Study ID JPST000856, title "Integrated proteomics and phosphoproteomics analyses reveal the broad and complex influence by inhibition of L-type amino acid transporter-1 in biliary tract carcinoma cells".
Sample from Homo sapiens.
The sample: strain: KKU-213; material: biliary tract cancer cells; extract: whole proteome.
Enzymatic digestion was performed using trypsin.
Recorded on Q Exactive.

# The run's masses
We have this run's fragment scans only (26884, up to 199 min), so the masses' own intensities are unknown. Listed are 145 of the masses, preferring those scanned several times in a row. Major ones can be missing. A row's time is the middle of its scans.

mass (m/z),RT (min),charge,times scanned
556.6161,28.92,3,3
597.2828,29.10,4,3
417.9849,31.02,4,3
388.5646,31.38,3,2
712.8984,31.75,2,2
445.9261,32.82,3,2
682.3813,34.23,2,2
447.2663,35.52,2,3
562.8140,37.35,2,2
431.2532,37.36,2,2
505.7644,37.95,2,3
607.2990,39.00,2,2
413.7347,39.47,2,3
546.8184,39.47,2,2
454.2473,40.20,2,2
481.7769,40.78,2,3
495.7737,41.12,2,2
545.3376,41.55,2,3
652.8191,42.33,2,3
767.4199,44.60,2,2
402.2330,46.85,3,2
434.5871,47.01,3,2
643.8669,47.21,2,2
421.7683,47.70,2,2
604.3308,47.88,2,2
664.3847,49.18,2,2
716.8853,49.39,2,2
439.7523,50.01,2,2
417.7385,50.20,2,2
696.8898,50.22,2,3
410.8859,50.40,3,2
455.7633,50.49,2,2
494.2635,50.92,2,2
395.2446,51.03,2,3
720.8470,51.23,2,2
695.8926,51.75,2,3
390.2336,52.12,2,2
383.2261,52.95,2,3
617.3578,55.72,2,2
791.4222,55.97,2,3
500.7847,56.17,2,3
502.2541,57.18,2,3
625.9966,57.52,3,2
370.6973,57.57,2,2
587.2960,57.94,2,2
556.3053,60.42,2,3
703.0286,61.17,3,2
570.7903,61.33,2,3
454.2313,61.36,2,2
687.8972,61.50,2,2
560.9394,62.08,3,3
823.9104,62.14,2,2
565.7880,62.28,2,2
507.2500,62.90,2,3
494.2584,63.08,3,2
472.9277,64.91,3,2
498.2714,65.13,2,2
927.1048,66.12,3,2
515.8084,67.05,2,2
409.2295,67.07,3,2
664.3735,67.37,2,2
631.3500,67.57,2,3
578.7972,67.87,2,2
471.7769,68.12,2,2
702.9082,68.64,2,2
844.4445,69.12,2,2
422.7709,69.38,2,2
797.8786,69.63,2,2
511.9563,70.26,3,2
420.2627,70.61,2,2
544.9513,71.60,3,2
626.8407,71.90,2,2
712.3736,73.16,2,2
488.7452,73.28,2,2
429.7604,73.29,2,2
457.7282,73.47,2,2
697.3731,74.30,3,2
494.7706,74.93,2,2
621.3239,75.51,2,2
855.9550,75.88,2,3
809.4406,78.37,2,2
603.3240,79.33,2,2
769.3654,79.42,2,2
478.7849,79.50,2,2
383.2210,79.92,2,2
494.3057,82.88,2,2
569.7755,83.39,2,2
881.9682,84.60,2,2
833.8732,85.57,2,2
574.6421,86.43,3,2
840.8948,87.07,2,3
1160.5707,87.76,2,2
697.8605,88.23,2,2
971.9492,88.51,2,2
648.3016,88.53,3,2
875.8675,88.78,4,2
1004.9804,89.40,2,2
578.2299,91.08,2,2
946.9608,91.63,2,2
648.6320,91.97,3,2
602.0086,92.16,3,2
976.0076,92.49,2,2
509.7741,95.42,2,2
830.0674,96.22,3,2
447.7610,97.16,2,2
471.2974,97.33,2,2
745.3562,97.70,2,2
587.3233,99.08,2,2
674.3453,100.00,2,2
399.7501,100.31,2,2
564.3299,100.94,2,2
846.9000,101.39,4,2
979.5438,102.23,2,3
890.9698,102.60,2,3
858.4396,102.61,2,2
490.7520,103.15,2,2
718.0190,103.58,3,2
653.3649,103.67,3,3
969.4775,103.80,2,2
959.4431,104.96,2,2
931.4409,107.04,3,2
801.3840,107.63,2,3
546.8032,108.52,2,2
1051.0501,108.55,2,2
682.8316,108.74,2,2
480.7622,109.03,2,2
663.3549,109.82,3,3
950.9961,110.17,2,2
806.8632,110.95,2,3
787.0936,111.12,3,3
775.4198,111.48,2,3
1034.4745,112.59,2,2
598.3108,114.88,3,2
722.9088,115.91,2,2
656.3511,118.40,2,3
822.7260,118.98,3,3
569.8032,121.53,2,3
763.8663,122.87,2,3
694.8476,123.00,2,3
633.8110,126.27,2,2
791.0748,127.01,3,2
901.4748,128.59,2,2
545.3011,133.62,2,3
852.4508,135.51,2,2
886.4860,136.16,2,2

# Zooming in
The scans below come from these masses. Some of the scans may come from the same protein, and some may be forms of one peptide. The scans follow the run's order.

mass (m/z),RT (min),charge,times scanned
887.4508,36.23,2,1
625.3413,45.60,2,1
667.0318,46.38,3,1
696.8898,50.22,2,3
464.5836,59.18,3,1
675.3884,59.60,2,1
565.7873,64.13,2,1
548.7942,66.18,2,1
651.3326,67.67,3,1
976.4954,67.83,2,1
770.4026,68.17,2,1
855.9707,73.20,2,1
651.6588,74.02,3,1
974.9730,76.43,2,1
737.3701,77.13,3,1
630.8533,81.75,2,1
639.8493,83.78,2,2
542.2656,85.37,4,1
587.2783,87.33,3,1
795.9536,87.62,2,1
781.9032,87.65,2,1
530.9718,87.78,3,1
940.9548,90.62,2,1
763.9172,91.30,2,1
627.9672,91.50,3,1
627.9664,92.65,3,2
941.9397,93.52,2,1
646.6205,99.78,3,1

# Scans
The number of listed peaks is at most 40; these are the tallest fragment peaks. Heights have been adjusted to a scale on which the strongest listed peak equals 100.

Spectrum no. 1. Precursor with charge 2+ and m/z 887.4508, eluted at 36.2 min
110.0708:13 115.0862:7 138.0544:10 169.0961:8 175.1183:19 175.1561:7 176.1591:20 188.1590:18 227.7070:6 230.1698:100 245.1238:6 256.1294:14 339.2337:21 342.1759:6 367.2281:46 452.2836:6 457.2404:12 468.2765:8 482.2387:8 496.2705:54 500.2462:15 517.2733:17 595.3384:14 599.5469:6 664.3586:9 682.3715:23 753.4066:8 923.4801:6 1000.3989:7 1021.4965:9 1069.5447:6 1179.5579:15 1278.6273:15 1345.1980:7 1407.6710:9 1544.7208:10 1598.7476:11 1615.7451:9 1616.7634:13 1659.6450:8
Proposed sequence: (tmt)-HEVSASTQSTPASSR
Estimated confidence: high, 99%
Protein: Spectrin beta chain, non-erythrocytic 1 (SPTBN1, Q01082)
Interpreted peaks: 175.1183 is y1 | 517.2733 is y5 | 1021.4965 is y10 | 1179.5579 is y12 | 1278.6273 is y13 | 1407.6710 is y14 | 367.2281 is b1 | 496.2705 is b2 | 595.3384 is b3 | 682.3715 is b4 | 753.4066 is b5 | 1069.5447 is b8 | 245.1238 is y2-17 | 500.2462 is y5-17 | 664.3586 is b4-18 | 923.4801 is b7-18 | 339.2337 is a1 | 468.2765 is a2 | 169.0961 is int(PA) | 256.1294 is int(PAS) | 110.0708 is imm(H) | 230.1698 is whole tag

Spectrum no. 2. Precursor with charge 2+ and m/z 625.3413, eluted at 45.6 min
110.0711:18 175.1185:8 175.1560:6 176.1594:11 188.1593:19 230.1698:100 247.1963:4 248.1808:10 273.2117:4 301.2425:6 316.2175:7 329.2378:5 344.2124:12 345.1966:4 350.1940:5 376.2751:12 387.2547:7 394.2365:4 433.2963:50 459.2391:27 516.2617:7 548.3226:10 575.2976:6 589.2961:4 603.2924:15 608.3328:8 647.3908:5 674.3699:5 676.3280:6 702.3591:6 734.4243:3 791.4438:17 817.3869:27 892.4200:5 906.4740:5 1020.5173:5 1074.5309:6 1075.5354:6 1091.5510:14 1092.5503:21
Proposed sequence: (tmt)-NDGSVDGK(tmt)
Estimated confidence: low, 40%
Other possibilities: (tmt)-NDGSVGDK(tmt) [very low, 35%]
Interpreted peaks (first sequence): 376.2751 is y1 | 433.2963 is y2 | 548.3226 is y3 | 647.3908 is y4 | 734.4243 is y5 | 791.4438 is y6 | 906.4740 is y7 | 344.2124 is b1 | 459.2391 is b2 | 516.2617 is b3 | 603.2924 is b4 | 702.3591 is b5 | 817.3869 is b6 | 316.2175 is a1 | 575.2976 is a4 | 674.3699 is a5 | 230.1698 is whole tag

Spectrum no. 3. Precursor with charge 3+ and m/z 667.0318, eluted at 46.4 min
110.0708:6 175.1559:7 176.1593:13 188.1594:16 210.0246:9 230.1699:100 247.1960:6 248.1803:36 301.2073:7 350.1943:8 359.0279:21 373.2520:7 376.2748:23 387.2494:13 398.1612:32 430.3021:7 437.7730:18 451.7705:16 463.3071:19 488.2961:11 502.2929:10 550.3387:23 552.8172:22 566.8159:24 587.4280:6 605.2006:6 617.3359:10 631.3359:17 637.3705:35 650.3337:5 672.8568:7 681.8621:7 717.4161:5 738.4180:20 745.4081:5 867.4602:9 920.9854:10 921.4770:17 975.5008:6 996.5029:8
Proposed sequence: (tmt)-K(tmt)GEETEETSSSK(tmt)
Estimated confidence: high, 99%
Protein: Craniofacial development protein 1 (CFDP1, Q9UEE9)
Interpreted peaks: 376.2748 is y1 | 463.3071 is y2 | 550.3387 is y3 | 637.3705 is y4 | 738.4180 is y5 | 867.4602 is y6 | 996.5029 is y7 | 587.4280 is b1 | 387.2494 is b3^2+ | 451.7705 is b4^2+ | 502.2929 is b5^2+ | 566.8159 is b6^2+ | 631.3359 is b7^2+ | 681.8621 is b8^2+ | 672.8568 is b8-18^2+ | 230.1699 is whole tag

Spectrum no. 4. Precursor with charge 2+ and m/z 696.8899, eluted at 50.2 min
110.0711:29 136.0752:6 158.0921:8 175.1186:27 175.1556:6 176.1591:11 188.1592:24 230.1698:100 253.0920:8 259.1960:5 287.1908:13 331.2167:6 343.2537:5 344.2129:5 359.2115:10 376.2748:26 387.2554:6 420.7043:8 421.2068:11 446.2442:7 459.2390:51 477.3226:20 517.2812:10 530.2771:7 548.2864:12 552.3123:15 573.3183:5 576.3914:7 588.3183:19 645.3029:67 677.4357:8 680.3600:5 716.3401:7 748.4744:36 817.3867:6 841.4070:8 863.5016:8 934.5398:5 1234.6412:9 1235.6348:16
Proposed sequence: (tmt)-GGN(deam)AN(deam)ATVTK(tmt)
Estimated confidence: high, 99%
Protein: Ribosome production factor 2 homolog (RPF2, Q9H7B2)
Interpreted peaks: 376.2748 is y1 | 477.3226 is y2 | 576.3914 is y3 | 677.4357 is y4 | 748.4744 is y5 | 863.5016 is y6 | 934.5398 is y7 | 287.1908 is b1 | 344.2129 is b2 | 459.2390 is b3 | 530.2771 is b4 | 645.3029 is b5 | 716.3401 is b6 | 817.3867 is b7 | 259.1960 is a1 | 230.1698 is whole tag

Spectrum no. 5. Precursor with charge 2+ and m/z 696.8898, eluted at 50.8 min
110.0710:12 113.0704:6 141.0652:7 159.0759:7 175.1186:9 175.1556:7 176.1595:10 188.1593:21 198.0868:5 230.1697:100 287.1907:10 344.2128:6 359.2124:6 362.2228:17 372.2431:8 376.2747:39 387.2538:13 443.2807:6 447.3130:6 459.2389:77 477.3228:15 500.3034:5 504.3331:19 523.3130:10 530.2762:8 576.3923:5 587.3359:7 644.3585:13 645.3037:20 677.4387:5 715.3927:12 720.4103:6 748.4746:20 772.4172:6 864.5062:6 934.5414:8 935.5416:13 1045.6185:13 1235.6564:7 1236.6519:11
The same precursor as scan 4. Shared peaks include scan 4's b4, b5, y1, y2, y3, y4, y5 and y7.
Proposed sequence: (tmt)-GGN(deam)AN(deam)ATVTK(tmt)
Estimated confidence: high, 99%
Protein: Ribosome production factor 2 homolog (RPF2, Q9H7B2)
Interpreted peaks: 376.2747 is y1 | 477.3228 is y2 | 576.3923 is y3 | 677.4387 is y4 | 748.4746 is y5 | 934.5414 is y7 | 287.1907 is b1 | 344.2128 is b2 | 459.2389 is b3 | 530.2762 is b4 | 645.3037 is b5 | 230.1697 is whole tag

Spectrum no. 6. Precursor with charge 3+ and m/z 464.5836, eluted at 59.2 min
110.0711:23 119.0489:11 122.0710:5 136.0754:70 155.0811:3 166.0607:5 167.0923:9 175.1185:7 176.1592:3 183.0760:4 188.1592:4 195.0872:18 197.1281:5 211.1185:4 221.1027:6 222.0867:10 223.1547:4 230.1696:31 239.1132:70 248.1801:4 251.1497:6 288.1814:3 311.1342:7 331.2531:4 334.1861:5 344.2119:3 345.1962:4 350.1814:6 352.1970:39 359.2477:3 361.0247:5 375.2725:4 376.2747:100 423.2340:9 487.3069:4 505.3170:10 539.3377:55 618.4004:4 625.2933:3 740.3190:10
Proposed sequence: THLASDDLYK(tmt)
Estimated confidence: high, 99%
Protein: Ribosome production factor 2 homolog (RPF2, Q9H7B2)
Interpreted peaks: 376.2747 is y1 | 539.3377 is y2 | 239.1132 is b2 | 352.1970 is b3 | 423.2340 is b4 | 625.2933 is b6 | 740.3190 is b7 | 359.2477 is y1-17 | 221.1027 is b2-18 | 334.1861 is b3-18 | 211.1185 is a2 | 223.1547 is int(HL-28) | 251.1497 is int(HL) | 110.0711 is imm(H) | 136.0754 is imm(Y) | 230.1696 is whole tag

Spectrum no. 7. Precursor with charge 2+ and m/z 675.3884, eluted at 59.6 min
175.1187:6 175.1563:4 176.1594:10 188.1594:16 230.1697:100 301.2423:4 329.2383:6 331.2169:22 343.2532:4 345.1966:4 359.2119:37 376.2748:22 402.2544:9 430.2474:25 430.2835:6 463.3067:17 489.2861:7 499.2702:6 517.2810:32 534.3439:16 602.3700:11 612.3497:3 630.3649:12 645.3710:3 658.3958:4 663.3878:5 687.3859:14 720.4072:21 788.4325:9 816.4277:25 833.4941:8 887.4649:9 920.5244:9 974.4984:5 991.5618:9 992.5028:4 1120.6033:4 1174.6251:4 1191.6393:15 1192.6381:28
Proposed sequence: (tmt)-EASLGEASK(tmt)
Estimated confidence: high, 99%
Protein: Spectrin beta chain, non-erythrocytic 1 (SPTBN1, Q01082)
Interpreted peaks: 376.2748 is y1 | 463.3067 is y2 | 534.3439 is y3 | 663.3878 is y4 | 720.4072 is y5 | 833.4941 is y6 | 920.5244 is y7 | 991.5618 is y8 | 359.2119 is b1 | 430.2474 is b2 | 517.2810 is b3 | 630.3649 is b4 | 687.3859 is b5 | 816.4277 is b6 | 887.4649 is b7 | 974.4984 is b8 | 645.3710 is y4-18 | 499.2702 is b3-18 | 612.3497 is b4-18 | 331.2169 is a1 | 402.2544 is a2 | 489.2861 is a3 | 602.3700 is a4 | 788.4325 is a6 | 230.1697 is whole tag

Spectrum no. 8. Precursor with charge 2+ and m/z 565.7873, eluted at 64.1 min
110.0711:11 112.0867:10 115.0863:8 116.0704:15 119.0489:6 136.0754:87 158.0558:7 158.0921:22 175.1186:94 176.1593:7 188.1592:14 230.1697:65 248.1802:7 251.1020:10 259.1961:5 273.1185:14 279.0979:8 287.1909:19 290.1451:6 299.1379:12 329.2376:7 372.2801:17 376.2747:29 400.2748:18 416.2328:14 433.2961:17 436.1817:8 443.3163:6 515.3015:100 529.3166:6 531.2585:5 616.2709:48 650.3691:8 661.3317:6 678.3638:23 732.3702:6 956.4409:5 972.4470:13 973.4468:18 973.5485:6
Proposed sequence: (tmt)-GIDYYDR
Estimated confidence: high, 99%
Protein: Solute carrier family 12 member 4 (SLC12A4, Q9UP95)
Interpreted peaks: 175.1186 is y1 | 290.1451 is y2 | 616.2709 is y4 | 287.1909 is b1 | 400.2748 is b2 | 515.3015 is b3 | 678.3638 is b4 | 158.0921 is y1-17 | 273.1185 is y2-17 | 436.1817 is y3-17 | 259.1961 is a1 | 372.2801 is a2 | 650.3691 is a4 | 251.1020 is int(DY-28) | 279.0979 is int(DY) | 112.0867 is imm(R-17) | 136.0754 is imm(Y) | 230.1697 is whole tag

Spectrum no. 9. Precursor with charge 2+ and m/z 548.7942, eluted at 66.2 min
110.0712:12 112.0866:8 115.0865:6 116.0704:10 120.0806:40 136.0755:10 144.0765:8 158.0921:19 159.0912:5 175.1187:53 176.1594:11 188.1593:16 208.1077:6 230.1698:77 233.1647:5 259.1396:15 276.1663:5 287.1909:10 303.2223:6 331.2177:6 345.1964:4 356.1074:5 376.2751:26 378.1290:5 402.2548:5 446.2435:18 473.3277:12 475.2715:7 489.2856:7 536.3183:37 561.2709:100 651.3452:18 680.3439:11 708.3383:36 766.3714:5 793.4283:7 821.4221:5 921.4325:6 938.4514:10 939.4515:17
Proposed sequence: (tmt)-TDDFITR
Estimated confidence: high, 99%
Protein: Zinc finger TRAF-type-containing protein 1 (ZFTRAF1, P0DTL6)
Interpreted peaks: 175.1187 is y1 | 276.1663 is y2 | 536.3183 is y4 | 651.3452 is y5 | 766.3714 is y6 | 331.2177 is b1 | 446.2435 is b2 | 561.2709 is b3 | 708.3383 is b4 | 821.4221 is b5 | 158.0921 is y1-17 | 259.1396 is y2-17 | 303.2223 is a1 | 680.3439 is a4 | 793.4283 is a5 | 378.1290 is int(DDF) | 112.0866 is imm(R-17) | 120.0806 is imm(F) | 230.1698 is whole tag

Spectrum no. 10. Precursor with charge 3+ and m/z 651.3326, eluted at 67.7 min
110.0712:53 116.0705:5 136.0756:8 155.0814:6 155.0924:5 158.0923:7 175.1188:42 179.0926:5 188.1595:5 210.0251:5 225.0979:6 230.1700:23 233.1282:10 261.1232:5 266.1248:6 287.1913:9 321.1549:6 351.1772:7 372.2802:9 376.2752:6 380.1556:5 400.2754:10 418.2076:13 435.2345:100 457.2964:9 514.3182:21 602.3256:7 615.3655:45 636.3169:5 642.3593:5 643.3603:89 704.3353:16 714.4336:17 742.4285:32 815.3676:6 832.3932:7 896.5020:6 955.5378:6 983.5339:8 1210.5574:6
Proposed sequence: (tmt)-GLGGEVPGSHQGPDPYR
Estimated confidence: high, 99%
Protein: Transmembrane protein 205 (TMEM205, Q6UW68)
Interpreted peaks: 175.1188 is y1 | 435.2345 is y3 | 704.3353 is y6 | 832.3932 is y7 | 1210.5574 is y11 | 287.1913 is b1 | 400.2754 is b2 | 457.2964 is b3 | 514.3182 is b4 | 643.3603 is b5 | 742.4285 is b6 | 896.5020 is b8 | 983.5339 is b9 | 158.0923 is y1-17 | 321.1549 is y2-17 | 418.2076 is y3-17 | 815.3676 is y7-17 | 372.2802 is a2 | 615.3655 is a5 | 714.4336 is a6 | 955.5378 is a9 | 155.0814 is int(PG) | 225.0979 is int(SH) | 233.1282 is int(PY-28) | 261.1232 is int(PY) | 266.1248 is int(HQ) | 110.0712 is imm(H) | 136.0756 is imm(Y) | 230.1700 is whole tag

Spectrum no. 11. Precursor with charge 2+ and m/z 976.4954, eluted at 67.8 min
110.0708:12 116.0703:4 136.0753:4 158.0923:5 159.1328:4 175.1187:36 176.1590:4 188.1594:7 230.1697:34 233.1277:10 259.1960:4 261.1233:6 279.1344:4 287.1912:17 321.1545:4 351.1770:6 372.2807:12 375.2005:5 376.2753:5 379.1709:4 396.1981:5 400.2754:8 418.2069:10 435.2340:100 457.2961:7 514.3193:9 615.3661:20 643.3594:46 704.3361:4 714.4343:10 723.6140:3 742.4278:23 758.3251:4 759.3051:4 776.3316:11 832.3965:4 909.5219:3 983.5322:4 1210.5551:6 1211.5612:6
The same neutral mass as scan 10, in a different charge state and at about the same time. Shared peaks include that scan's b5, b6, b9, y1, y3, y6, y7 and y11.
Proposed sequence: (tmt)-GLGGEVPGSHQGPDPYR
Estimated confidence: high, 99%
Protein: Transmembrane protein 205 (TMEM205, Q6UW68)
Interpreted peaks: 175.1187 is y1 | 435.2340 is y3 | 704.3361 is y6 | 832.3965 is y7 | 1210.5551 is y11 | 287.1912 is b1 | 400.2754 is b2 | 457.2961 is b3 | 514.3193 is b4 | 643.3594 is b5 | 742.4278 is b6 | 983.5322 is b9 | 158.0923 is y1-17 | 321.1545 is y2-17 | 418.2069 is y3-17 | 259.1960 is a1 | 372.2807 is a2 | 615.3661 is a5 | 714.4343 is a6 | 233.1277 is int(PY-28) | 261.1233 is int(PY) | 379.1709 is int(PGSH) | 110.0708 is imm(H) | 136.0753 is imm(Y) | 230.1697 is whole tag | 1211.5612 is y11 isotope

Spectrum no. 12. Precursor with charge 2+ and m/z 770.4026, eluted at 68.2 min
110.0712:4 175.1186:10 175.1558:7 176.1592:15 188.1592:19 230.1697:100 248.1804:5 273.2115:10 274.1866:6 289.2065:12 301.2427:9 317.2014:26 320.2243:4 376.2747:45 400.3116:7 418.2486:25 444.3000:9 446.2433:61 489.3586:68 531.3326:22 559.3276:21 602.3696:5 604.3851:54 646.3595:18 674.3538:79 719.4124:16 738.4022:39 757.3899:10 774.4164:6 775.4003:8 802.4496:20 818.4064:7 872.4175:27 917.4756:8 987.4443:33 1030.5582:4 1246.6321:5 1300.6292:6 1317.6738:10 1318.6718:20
Proposed sequence: (tmt)-SEIDM(ox)N(deam)DIK(tmt)
Estimated confidence: high, 99%
Protein: Annexin A1 (ANXA1, P04083)
Interpreted peaks: 376.2747 is y1 | 489.3586 is y2 | 604.3851 is y3 | 719.4124 is y4 | 317.2014 is b1 | 446.2433 is b2 | 559.3276 is b3 | 674.3538 is b4 | 802.4496 is y5-64 | 917.4756 is y6-64 | 1030.5582 is y7-64 | 757.3899 is b5-64 | 872.4175 is b6-64 | 987.4443 is b7-64 | 289.2065 is a1 | 418.2486 is a2 | 531.3326 is a3 | 646.3595 is a4 | 738.4022 is precursor-64^2+ | 230.1697 is whole tag

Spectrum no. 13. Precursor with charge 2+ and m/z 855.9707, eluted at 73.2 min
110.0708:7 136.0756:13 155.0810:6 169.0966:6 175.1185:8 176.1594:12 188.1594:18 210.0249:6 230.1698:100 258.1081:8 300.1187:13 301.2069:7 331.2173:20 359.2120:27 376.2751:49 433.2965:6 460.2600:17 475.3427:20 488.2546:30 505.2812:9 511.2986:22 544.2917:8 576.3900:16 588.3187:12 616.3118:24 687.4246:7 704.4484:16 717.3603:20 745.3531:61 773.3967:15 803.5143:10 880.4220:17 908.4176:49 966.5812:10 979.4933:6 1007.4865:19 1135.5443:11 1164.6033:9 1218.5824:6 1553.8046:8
Proposed sequence: (tmt)-EEQEYVQTVK(tmt)
Estimated confidence: high, 99%
Protein: Annexin A1 (ANXA1, P04083)
Interpreted peaks: 376.2751 is y1 | 475.3427 is y2 | 576.3900 is y3 | 704.4484 is y4 | 803.5143 is y5 | 966.5812 is y6 | 359.2120 is b1 | 488.2546 is b2 | 616.3118 is b3 | 745.3531 is b4 | 908.4176 is b5 | 1007.4865 is b6 | 1135.5443 is b7 | 687.4246 is y4-17 | 1218.5824 is b8-18 | 331.2173 is a1 | 460.2600 is a2 | 588.3187 is a3 | 717.3603 is a4 | 880.4220 is a5 | 979.4933 is a6 | 258.1081 is int(EQ) | 136.0756 is imm(Y) | 230.1698 is whole tag

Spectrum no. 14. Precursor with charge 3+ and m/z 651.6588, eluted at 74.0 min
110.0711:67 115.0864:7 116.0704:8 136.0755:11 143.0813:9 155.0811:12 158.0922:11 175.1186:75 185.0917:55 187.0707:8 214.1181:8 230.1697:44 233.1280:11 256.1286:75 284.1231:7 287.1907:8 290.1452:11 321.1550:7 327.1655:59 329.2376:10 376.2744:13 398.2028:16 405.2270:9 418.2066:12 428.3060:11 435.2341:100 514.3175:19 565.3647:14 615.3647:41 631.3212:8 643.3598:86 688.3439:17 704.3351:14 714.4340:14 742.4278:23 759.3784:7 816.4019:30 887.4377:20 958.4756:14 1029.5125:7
Compared with scan 11, this peptide measures about 0.98 Da heavier. The peaks in common include that scan's b1, b4, b5, b6, y1, y3 and y6.
Proposed sequence: (tmt)-GLGGEVPGSHQ(deam)GPDPYR
Estimated confidence: medium, 75%
Other possibilities: (tmt)-GLGGEVPGSHQGPDPYR picked at isotope +1 [very low, 10%]
Protein: Transmembrane protein 205 (TMEM205, Q6UW68)
Interpreted peaks (first sequence): 175.1186 is y1 | 435.2341 is y3 | 704.3351 is y6 | 287.1907 is b1 | 514.3175 is b4 | 643.3598 is b5 | 742.4278 is b6 | 158.0922 is y1-17 | 321.1550 is y2-17 | 418.2066 is y3-17 | 615.3647 is a5 | 714.4340 is a6 | 155.0811 is int(PG) | 187.0707 is int(GE) | 284.1231 is int(Q(deam)GP) | 110.0711 is imm(H) | 136.0755 is imm(Y) | 230.1697 is whole tag

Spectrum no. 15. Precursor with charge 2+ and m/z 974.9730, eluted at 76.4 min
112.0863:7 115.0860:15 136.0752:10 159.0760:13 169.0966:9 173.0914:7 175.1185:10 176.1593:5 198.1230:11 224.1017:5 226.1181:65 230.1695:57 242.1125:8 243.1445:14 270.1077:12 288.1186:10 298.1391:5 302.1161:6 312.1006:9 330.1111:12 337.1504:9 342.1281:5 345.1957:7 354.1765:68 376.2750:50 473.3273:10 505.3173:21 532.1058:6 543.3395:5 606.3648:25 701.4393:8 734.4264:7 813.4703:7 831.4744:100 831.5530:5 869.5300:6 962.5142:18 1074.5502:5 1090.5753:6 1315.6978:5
Proposed sequence: no confident match

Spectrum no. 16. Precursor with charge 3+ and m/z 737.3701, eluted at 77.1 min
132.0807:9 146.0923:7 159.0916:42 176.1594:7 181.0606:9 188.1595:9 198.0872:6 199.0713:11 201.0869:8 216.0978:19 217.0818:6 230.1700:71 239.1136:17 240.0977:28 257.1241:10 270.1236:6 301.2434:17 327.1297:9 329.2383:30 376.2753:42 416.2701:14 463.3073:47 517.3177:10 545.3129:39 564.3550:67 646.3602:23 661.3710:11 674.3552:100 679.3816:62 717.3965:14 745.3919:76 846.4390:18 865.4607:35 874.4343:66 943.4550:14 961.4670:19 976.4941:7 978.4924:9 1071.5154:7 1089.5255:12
Proposed sequence: (tmt)-VSEEAESQQQWDTSK(tmt)
Estimated confidence: high, 99%
Protein: Spectrin beta chain, non-erythrocytic 1 (SPTBN1, Q01082)
Interpreted peaks: 376.2753 is y1 | 463.3073 is y2 | 564.3550 is y3 | 679.3816 is y4 | 865.4607 is y5 | 329.2383 is b1 | 416.2701 is b2 | 545.3129 is b3 | 674.3552 is b4 | 745.3919 is b5 | 874.4343 is b6 | 961.4670 is b7 | 1089.5255 is b8 | 661.3710 is y4-18 | 976.4941 is y6-17 | 943.4550 is b7-18 | 1071.5154 is b8-18 | 301.2434 is a1 | 517.3177 is a3 | 646.3602 is a4 | 717.3965 is a5 | 846.4390 is a6 | 198.0872 is int(SQ-18) | 199.0713 is int(SE-18) | 201.0869 is int(EA) | 216.0978 is int(SQ) | 217.0818 is int(SE) | 257.1241 is int(QQ) | 159.0916 is imm(W) | 230.1700 is whole tag

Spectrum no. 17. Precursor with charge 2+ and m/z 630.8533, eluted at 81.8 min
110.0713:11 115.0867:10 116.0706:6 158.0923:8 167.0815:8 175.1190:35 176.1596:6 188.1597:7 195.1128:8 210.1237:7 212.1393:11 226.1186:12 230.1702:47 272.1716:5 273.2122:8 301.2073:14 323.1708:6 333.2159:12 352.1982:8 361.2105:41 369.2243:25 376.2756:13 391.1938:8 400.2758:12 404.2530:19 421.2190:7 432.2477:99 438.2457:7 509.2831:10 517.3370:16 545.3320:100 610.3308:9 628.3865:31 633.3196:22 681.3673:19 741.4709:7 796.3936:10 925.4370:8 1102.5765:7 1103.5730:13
Proposed sequence: (tmt)-AVLDLESER
Estimated confidence: high, 99%
Protein: Helicase-like transcription factor (HLTF, Q14527)
Interpreted peaks: 175.1190 is y1 | 391.1938 is y3 | 633.3196 is y5 | 301.2073 is b1 | 400.2758 is b2 | 628.3865 is b4 | 741.4709 is b5 | 158.0923 is y1-17 | 273.2122 is a1 | 230.1702 is whole tag

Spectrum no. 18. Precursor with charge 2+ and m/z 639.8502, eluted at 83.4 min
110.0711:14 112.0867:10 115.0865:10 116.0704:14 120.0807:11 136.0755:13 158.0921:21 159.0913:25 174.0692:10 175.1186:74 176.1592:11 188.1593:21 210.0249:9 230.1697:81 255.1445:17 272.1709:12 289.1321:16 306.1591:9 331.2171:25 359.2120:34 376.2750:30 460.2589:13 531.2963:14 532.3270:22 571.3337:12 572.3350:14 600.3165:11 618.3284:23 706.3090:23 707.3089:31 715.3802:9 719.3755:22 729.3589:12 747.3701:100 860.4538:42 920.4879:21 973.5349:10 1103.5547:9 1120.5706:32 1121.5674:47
Proposed sequence: (tmt)-ETASELLMR
Estimated confidence: high, 99%
Protein: Spectrin beta chain, non-erythrocytic 1 (SPTBN1, Q01082)
Interpreted peaks: 175.1186 is y1 | 306.1591 is y2 | 532.3270 is y4 | 920.4879 is y8 | 359.2120 is b1 | 460.2589 is b2 | 531.2963 is b3 | 618.3284 is b4 | 747.3701 is b5 | 860.4538 is b6 | 973.5349 is b7 | 158.0921 is y1-17 | 289.1321 is y2-17 | 600.3165 is b4-18 | 729.3589 is b5-18 | 331.2171 is a1 | 719.3755 is a5 | 112.0867 is imm(R-17) | 230.1697 is whole tag

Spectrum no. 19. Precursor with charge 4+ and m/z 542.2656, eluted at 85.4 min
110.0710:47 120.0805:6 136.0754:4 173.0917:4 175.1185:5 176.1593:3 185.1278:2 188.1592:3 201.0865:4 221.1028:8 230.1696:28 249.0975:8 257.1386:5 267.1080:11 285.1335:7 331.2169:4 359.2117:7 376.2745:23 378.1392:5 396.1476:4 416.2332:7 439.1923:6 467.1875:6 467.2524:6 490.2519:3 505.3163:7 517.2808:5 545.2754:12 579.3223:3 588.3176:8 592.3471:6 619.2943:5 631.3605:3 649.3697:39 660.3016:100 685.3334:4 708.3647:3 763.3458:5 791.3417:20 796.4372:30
Proposed sequence: (tmt)-EGEDMIAEEHFGSEK(tmt)
Estimated confidence: high, 99%
Protein: Spectrin beta chain, non-erythrocytic 1 (SPTBN1, Q01082)
Interpreted peaks: 376.2745 is y1 | 505.3163 is y2 | 592.3471 is y3 | 649.3697 is y4 | 796.4372 is y5 | 467.2524 is y6^2+ | 359.2117 is b1 | 416.2332 is b2 | 545.2754 is b3 | 660.3016 is b4 | 791.3417 is b5 | 631.3605 is y4-18 | 331.2169 is a1 | 517.2808 is a3 | 763.3458 is a5 | 173.0917 is int(AE-28) | 185.1278 is int(IA) | 201.0865 is int(AE) | 249.0975 is int(EH-18) | 257.1386 is int(HF-28) | 267.1080 is int(EH) | 285.1335 is int(HF) | 378.1392 is int(EEH-18) | 396.1476 is int(EEH) | 467.1875 is int(AEEH) | 110.0710 is imm(H) | 120.0805 is imm(F) | 230.1696 is whole tag

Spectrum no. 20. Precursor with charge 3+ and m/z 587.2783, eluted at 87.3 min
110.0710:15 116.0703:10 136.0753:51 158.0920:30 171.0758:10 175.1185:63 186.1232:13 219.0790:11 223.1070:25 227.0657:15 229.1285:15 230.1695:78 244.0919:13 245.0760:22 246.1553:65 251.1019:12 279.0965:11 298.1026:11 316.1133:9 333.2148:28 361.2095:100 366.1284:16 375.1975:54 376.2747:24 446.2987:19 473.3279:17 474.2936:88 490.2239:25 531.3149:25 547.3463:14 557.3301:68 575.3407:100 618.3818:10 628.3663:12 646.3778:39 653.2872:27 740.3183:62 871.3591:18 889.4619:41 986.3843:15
Proposed sequence: (tmt)-MLTAQDMSYDEAR
Estimated confidence: high, 99%
Protein: Spectrin beta chain, non-erythrocytic 1 (SPTBN1, Q01082)
Interpreted peaks: 175.1185 is y1 | 246.1553 is y2 | 375.1975 is y3 | 490.2239 is y4 | 653.2872 is y5 | 740.3183 is y6 | 871.3591 is y7 | 986.3843 is y8 | 361.2095 is b1 | 474.2936 is b2 | 575.3407 is b3 | 646.3778 is b4 | 889.4619 is b6 | 158.0920 is y1-17 | 229.1285 is y2-17 | 557.3301 is b3-18 | 628.3663 is b4-18 | 333.2148 is a1 | 446.2987 is a2 | 547.3463 is a3 | 618.3818 is a4 | 219.0790 is int(MS) | 223.1070 is int(SY-28) | 227.0657 is int(DE-18) | 244.0919 is int(QD) | 245.0760 is int(DE) | 251.1019 is int(SY) | 279.0965 is int(YD) | 298.1026 is int(DEA-18) | 316.1133 is int(DEA) | 366.1284 is int(SYD) | 136.0753 is imm(Y) | 230.1695 is whole tag

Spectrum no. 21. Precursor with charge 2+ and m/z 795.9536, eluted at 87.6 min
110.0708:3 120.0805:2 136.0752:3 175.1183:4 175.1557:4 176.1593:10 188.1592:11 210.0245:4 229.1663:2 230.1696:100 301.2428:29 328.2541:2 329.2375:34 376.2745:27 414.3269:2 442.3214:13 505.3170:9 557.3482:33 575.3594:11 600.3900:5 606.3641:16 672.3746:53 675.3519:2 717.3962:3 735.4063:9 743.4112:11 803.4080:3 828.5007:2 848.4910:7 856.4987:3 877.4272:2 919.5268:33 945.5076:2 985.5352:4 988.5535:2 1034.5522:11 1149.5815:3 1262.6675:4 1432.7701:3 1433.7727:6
Proposed sequence: (tmt)-VLDN(deam)AIETEK(tmt)
Estimated confidence: high, 99%
Protein: Spectrin beta chain, non-erythrocytic 1 (SPTBN1, Q01082)
Interpreted peaks: 376.2745 is y1 | 505.3170 is y2 | 606.3641 is y3 | 735.4063 is y4 | 848.4910 is y5 | 919.5268 is y6 | 1034.5522 is y7 | 1149.5815 is y8 | 1262.6675 is y9 | 329.2375 is b1 | 442.3214 is b2 | 557.3482 is b3 | 672.3746 is b4 | 743.4112 is b5 | 856.4987 is b6 | 985.5352 is b7 | 717.3962 is y4-18 | 301.2428 is a1 | 414.3269 is a2 | 828.5007 is a6 | 230.1696 is whole tag

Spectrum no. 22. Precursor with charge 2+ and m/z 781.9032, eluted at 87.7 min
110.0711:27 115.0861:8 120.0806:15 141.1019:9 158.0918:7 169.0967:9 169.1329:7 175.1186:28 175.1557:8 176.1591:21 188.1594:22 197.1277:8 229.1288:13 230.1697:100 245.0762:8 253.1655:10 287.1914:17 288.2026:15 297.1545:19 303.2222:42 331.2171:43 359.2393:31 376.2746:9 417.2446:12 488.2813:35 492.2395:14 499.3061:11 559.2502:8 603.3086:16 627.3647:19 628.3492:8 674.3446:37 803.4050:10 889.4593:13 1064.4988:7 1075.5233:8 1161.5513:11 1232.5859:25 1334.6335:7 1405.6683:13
Proposed sequence: (tmt)-TPAQFDADELRA
Estimated confidence: high, 99%
Protein: Annexin A1 (ANXA1, P04083)
Interpreted peaks: 359.2393 is y3 | 488.2813 is y4 | 603.3086 is y5 | 674.3446 is y6 | 1064.4988 is y9 | 1232.5859 is y11 | 331.2171 is b1 | 499.3061 is b3 | 627.3647 is b4 | 889.4593 is b6 | 1075.5233 is b8 | 229.1288 is y2-17 | 303.2222 is a1 | 141.1019 is int(PA-28) | 169.0967 is int(PA) | 245.0762 is int(DE) | 297.1545 is int(PAQ) | 559.2502 is int(PAQFD) | 120.0806 is imm(F) | 230.1697 is whole tag

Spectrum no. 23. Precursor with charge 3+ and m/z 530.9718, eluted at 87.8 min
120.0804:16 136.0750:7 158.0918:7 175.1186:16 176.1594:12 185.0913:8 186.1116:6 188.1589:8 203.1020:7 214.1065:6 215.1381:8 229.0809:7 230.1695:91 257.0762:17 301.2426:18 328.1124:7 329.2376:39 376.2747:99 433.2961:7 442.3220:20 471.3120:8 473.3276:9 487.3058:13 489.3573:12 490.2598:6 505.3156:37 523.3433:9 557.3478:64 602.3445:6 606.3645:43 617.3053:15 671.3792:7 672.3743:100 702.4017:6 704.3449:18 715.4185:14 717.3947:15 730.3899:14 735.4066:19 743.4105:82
Same neutral mass as scan 21, at another charge and at about the same time. Recurring here: scan 21's b2, b3, b4, b5, y1, y2, y3 and y4.
Proposed sequence: (tmt)-VLDN(deam)AIETEK(tmt)
Estimated confidence: high, 99%
Protein: Spectrin beta chain, non-erythrocytic 1 (SPTBN1, Q01082)
Interpreted peaks: 376.2747 is y1 | 505.3156 is y2 | 606.3645 is y3 | 735.4066 is y4 | 329.2376 is b1 | 442.3220 is b2 | 557.3478 is b3 | 672.3743 is b4 | 743.4105 is b5 | 487.3058 is y2-18 | 717.3947 is y4-18 | 301.2426 is a1 | 715.4185 is a5 | 230.1695 is whole tag

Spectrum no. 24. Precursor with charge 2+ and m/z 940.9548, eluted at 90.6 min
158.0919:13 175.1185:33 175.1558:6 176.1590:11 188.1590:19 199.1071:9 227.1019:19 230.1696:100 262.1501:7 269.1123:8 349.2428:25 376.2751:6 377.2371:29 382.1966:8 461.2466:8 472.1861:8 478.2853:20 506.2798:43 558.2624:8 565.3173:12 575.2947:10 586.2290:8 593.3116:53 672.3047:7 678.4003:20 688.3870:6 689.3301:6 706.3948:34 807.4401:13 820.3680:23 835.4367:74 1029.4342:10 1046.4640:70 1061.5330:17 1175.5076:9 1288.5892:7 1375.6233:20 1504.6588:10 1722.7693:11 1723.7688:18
Proposed sequence: (tmt)-FESLEPEMNNQASR
Estimated confidence: high, 99%
Protein: Spectrin beta chain, non-erythrocytic 1 (SPTBN1, Q01082)
Interpreted peaks: 175.1185 is y1 | 262.1501 is y2 | 461.2466 is y4 | 689.3301 is y6 | 820.3680 is y7 | 1046.4640 is y9 | 1175.5076 is y10 | 1288.5892 is y11 | 1375.6233 is y12 | 1504.6588 is y13 | 377.2371 is b1 | 506.2798 is b2 | 593.3116 is b3 | 706.3948 is b4 | 835.4367 is b5 | 1061.5330 is b7 | 158.0919 is y1-17 | 558.2624 is y5-17 | 672.3047 is y6-17 | 1029.4342 is y9-17 | 688.3870 is b4-18 | 349.2428 is a1 | 478.2853 is a2 | 565.3173 is a3 | 678.4003 is a4 | 807.4401 is a5 | 199.1071 is int(EP-28) | 227.1019 is int(EP) | 472.1861 is int(PEMN) | 586.2290 is int(PEMNN) | 230.1696 is whole tag

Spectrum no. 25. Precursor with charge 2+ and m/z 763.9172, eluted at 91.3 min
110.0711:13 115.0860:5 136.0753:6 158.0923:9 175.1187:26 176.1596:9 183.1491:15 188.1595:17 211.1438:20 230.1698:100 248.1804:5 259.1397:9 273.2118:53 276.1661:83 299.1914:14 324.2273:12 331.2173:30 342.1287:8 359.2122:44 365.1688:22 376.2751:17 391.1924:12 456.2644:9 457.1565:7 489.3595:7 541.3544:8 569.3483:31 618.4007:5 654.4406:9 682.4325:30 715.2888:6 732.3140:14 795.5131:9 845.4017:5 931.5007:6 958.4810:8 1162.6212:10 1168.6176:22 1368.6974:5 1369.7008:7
Proposed sequence: (tmt)-EPLLLPEDDTR
Estimated confidence: high, 99%
Protein: Cadherin-3 (CDH3, P22223)
Interpreted peaks: 175.1187 is y1 | 276.1661 is y2 | 391.1924 is y3 | 732.3140 is y6 | 845.4017 is y7 | 958.4810 is y8 | 1168.6176 is y10 | 359.2122 is b1 | 456.2644 is b2 | 569.3483 is b3 | 682.4325 is b4 | 795.5131 is b5 | 158.0923 is y1-17 | 259.1397 is y2-17 | 715.2888 is y6-17 | 331.2173 is a1 | 541.3544 is a3 | 654.4406 is a4 | 183.1491 is int(PL-28) | 211.1438 is int(PL) | 324.2273 is int(PLL) | 342.1287 is int(PED) | 457.1565 is int(PEDD) | 230.1698 is whole tag

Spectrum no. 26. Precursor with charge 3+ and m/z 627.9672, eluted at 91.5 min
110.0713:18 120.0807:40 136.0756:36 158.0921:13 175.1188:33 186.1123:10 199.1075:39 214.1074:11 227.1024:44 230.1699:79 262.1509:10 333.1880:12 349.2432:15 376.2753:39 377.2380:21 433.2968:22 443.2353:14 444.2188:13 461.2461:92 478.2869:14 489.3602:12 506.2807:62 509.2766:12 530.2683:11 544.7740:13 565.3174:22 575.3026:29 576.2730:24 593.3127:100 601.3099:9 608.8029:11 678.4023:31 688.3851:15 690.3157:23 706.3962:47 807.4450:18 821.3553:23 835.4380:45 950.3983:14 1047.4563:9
Against scan 24, the neutral mass is about 0.98 Da heavier. Shared peaks include that scan's b1, b2, b3, b4, b5, y1, y2 and y4. Shifted by that mass: scan 24's y6 to 690.3157, y7 to 821.3553, y9 to 1047.4563.
Proposed sequence: (tmt)-FESLEPEMNN(deam)QASR
Estimated confidence: high, 99%
Protein: Spectrin beta chain, non-erythrocytic 1 (SPTBN1, Q01082)
Interpreted peaks: 175.1188 is y1 | 262.1509 is y2 | 333.1880 is y3 | 461.2461 is y4 | 576.2730 is y5 | 690.3157 is y6 | 821.3553 is y7 | 950.3983 is y8 | 1047.4563 is y9 | 377.2380 is b1 | 506.2807 is b2 | 593.3127 is b3 | 706.3962 is b4 | 835.4380 is b5 | 158.0921 is y1-17 | 443.2353 is y4-18 | 444.2188 is y4-17 | 575.3026 is b3-18 | 688.3851 is b4-18 | 349.2432 is a1 | 478.2869 is a2 | 565.3174 is a3 | 678.4023 is a4 | 807.4450 is a5 | 199.1075 is int(EP-28) | 227.1024 is int(EP) | 120.0807 is imm(F) | 230.1699 is whole tag

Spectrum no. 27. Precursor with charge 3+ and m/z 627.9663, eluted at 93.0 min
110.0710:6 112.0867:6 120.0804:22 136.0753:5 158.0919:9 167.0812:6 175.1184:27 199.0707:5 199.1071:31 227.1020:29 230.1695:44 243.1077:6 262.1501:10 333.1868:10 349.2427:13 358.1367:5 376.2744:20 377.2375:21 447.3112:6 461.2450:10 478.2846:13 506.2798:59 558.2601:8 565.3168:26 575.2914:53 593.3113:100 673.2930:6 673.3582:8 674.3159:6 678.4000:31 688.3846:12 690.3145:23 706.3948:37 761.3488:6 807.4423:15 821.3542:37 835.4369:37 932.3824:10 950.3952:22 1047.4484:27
Same precursor as scan 26, but 2 min later. A modification may sit on another residue here, which would move the fragments between the two sites. The peaks in common include that scan's y1, y2, y3, y4, y6, y7, y8 and y9.
Proposed sequence: (tmt)-FESLEPEMN(deam)NQASR
Estimated confidence: high, 98%
Protein: Spectrin beta chain, non-erythrocytic 1 (SPTBN1, Q01082)
Interpreted peaks: 175.1184 is y1 | 262.1501 is y2 | 333.1868 is y3 | 461.2450 is y4 | 575.2914 is y5 | 690.3145 is y6 | 821.3542 is y7 | 950.3952 is y8 | 1047.4484 is y9 | 377.2375 is b1 | 506.2798 is b2 | 593.3113 is b3 | 706.3948 is b4 | 835.4369 is b5 | 158.0919 is y1-17 | 558.2601 is y5-17 | 673.2930 is y6-17 | 932.3824 is y8-18 | 688.3846 is b4-18 | 349.2427 is a1 | 478.2846 is a2 | 565.3168 is a3 | 678.4000 is a4 | 807.4423 is a5 | 199.1071 is int(EP-28) | 227.1020 is int(EP) | 243.1077 is int(NQ) | 358.1367 is int(N(deam)NQ) | 112.0867 is imm(R-17) | 120.0804 is imm(F) | 230.1695 is whole tag

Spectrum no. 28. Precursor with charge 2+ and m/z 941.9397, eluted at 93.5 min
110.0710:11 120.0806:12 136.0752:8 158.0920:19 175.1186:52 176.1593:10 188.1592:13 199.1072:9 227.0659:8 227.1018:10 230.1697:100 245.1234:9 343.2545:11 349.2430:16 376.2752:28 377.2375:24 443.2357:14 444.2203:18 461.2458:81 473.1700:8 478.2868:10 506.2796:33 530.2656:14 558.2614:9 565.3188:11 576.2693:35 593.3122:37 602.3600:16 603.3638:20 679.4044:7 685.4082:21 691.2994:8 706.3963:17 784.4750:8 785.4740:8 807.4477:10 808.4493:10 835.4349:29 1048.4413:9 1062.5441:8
Against scan 26, the neutral mass is about 0.99 Da heavier. Recurring here: that scan's b1, b2, b3, b4, b5, y1, y4 and y5. Shifted by that mass: that scan's y6 to 691.2994, y9 to 1048.4413.
Proposed sequence: (tmt)-FESLEPEMN(deam)N(deam)QASR
Estimated confidence: high, 99%
Protein: Spectrin beta chain, non-erythrocytic 1 (SPTBN1, Q01082)
Interpreted peaks: 175.1186 is y1 | 461.2458 is y4 | 576.2693 is y5 | 691.2994 is y6 | 1048.4413 is y9 | 377.2375 is b1 | 506.2796 is b2 | 593.3122 is b3 | 706.3963 is b4 | 835.4349 is b5 | 158.0920 is y1-17 | 245.1234 is y2-17 | 443.2357 is y4-18 | 444.2203 is y4-17 | 558.2614 is y5-18 | 349.2430 is a1 | 478.2868 is a2 | 565.3188 is a3 | 807.4477 is a5 | 199.1072 is int(EP-28) | 227.1018 is int(EP) | 473.1700 is int(PEMN(deam)) | 120.0806 is imm(F) | 230.1697 is whole tag

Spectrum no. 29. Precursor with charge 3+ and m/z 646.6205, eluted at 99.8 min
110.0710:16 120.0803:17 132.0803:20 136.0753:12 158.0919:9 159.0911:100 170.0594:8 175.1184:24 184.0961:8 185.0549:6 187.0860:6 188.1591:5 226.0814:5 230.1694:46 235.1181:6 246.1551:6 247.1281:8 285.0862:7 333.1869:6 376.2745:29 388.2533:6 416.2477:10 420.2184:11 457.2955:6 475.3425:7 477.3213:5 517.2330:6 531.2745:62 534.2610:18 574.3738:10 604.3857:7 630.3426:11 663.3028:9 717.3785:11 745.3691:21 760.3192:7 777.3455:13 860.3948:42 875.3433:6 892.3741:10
Proposed sequence: (tmt)-WDVDDWDNENSSAR
Estimated confidence: high, 99%
Protein: Spectrin beta chain, non-erythrocytic 1 (SPTBN1, Q01082)
Interpreted peaks: 175.1184 is y1 | 246.1551 is y2 | 333.1869 is y3 | 420.2184 is y4 | 534.2610 is y5 | 663.3028 is y6 | 777.3455 is y7 | 892.3741 is y8 | 416.2477 is b1 | 531.2745 is b2 | 630.3426 is b3 | 745.3691 is b4 | 860.3948 is b5 | 158.0919 is y1-17 | 517.2330 is y5-17 | 760.3192 is y7-17 | 875.3433 is y8-17 | 388.2533 is a1 | 717.3785 is a4 | 159.0911 is imm(W) | 230.1694 is whole tag

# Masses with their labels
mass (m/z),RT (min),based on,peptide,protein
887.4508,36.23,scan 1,(tmt)-HEVSASTQSTPASSR,SPTBN1
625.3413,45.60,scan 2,(tmt)-NDGSVDGK(tmt) (only a guess),-
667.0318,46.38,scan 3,(tmt)-K(tmt)GEETEETSSSK(tmt),CFDP1
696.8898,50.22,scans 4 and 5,(tmt)-GGN(deam)AN(deam)ATVTK(tmt),RPF2
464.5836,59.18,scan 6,THLASDDLYK(tmt),RPF2
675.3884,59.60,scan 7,(tmt)-EASLGEASK(tmt),SPTBN1
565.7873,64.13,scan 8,(tmt)-GIDYYDR,SLC12A4
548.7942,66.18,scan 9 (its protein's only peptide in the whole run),(tmt)-TDDFITR,ZFTRAF1 (rests on one peptide)
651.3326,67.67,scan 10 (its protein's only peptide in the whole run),(tmt)-GLGGEVPGSHQGPDPYR,TMEM205 (rests on one peptide)
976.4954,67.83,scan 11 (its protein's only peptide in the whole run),(tmt)-GLGGEVPGSHQGPDPYR,TMEM205 (rests on one peptide)
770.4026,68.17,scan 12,(tmt)-SEIDM(ox)N(deam)DIK(tmt),ANXA1
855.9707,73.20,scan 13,(tmt)-EEQEYVQTVK(tmt),ANXA1
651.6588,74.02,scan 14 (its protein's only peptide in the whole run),(tmt)-GLGGEVPGSHQ(deam)GPDPYR (uncertain),TMEM205 (rests on one peptide)
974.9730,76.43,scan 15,not assigned,-
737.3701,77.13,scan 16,(tmt)-VSEEAESQQQWDTSK(tmt),SPTBN1
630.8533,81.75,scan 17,(tmt)-AVLDLESER,HLTF
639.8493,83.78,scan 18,(tmt)-ETASELLMR,SPTBN1
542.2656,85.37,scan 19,(tmt)-EGEDMIAEEHFGSEK(tmt),SPTBN1
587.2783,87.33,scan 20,(tmt)-MLTAQDMSYDEAR,SPTBN1
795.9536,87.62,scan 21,(tmt)-VLDN(deam)AIETEK(tmt),SPTBN1
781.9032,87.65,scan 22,(tmt)-TPAQFDADELRA,ANXA1
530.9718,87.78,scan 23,(tmt)-VLDN(deam)AIETEK(tmt),SPTBN1
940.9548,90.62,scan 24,(tmt)-FESLEPEMNNQASR,SPTBN1
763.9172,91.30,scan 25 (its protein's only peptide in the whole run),(tmt)-EPLLLPEDDTR,CDH3 (rests on one peptide)
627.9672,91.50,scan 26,(tmt)-FESLEPEMNN(deam)QASR,SPTBN1
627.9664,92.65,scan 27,(tmt)-FESLEPEMN(deam)NQASR,SPTBN1
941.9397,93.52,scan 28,(tmt)-FESLEPEMN(deam)N(deam)QASR,SPTBN1
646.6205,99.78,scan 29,(tmt)-WDVDDWDNENSSAR,SPTBN1

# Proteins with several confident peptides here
- Scans 1, 7, 16, 18, 19, 20, 21, 23, 24, 26, 27, 28 and 29: 9 peptides of Spectrin beta chain, non-erythrocytic 1 (SPTBN1, Q01082). These scans cover residues 25-38, 293-302, 700-714, 891-904, 1055-1063, 1262-1270, 1295-1307, 2109-2123 and 2311-2325 of its 2364 residues.
- Scans 4, 5 and 6: 2 peptides of Ribosome production factor 2 homolog (RPF2, Q9H7B2). These scans cover residues 38-47 and 228-237 of its 306 residues.
- Scans 12, 13 and 22: 3 peptides of Annexin A1 (ANXA1, P04083). These scans cover residues 17-26, 114-125 and 304-312 of its 346 residues.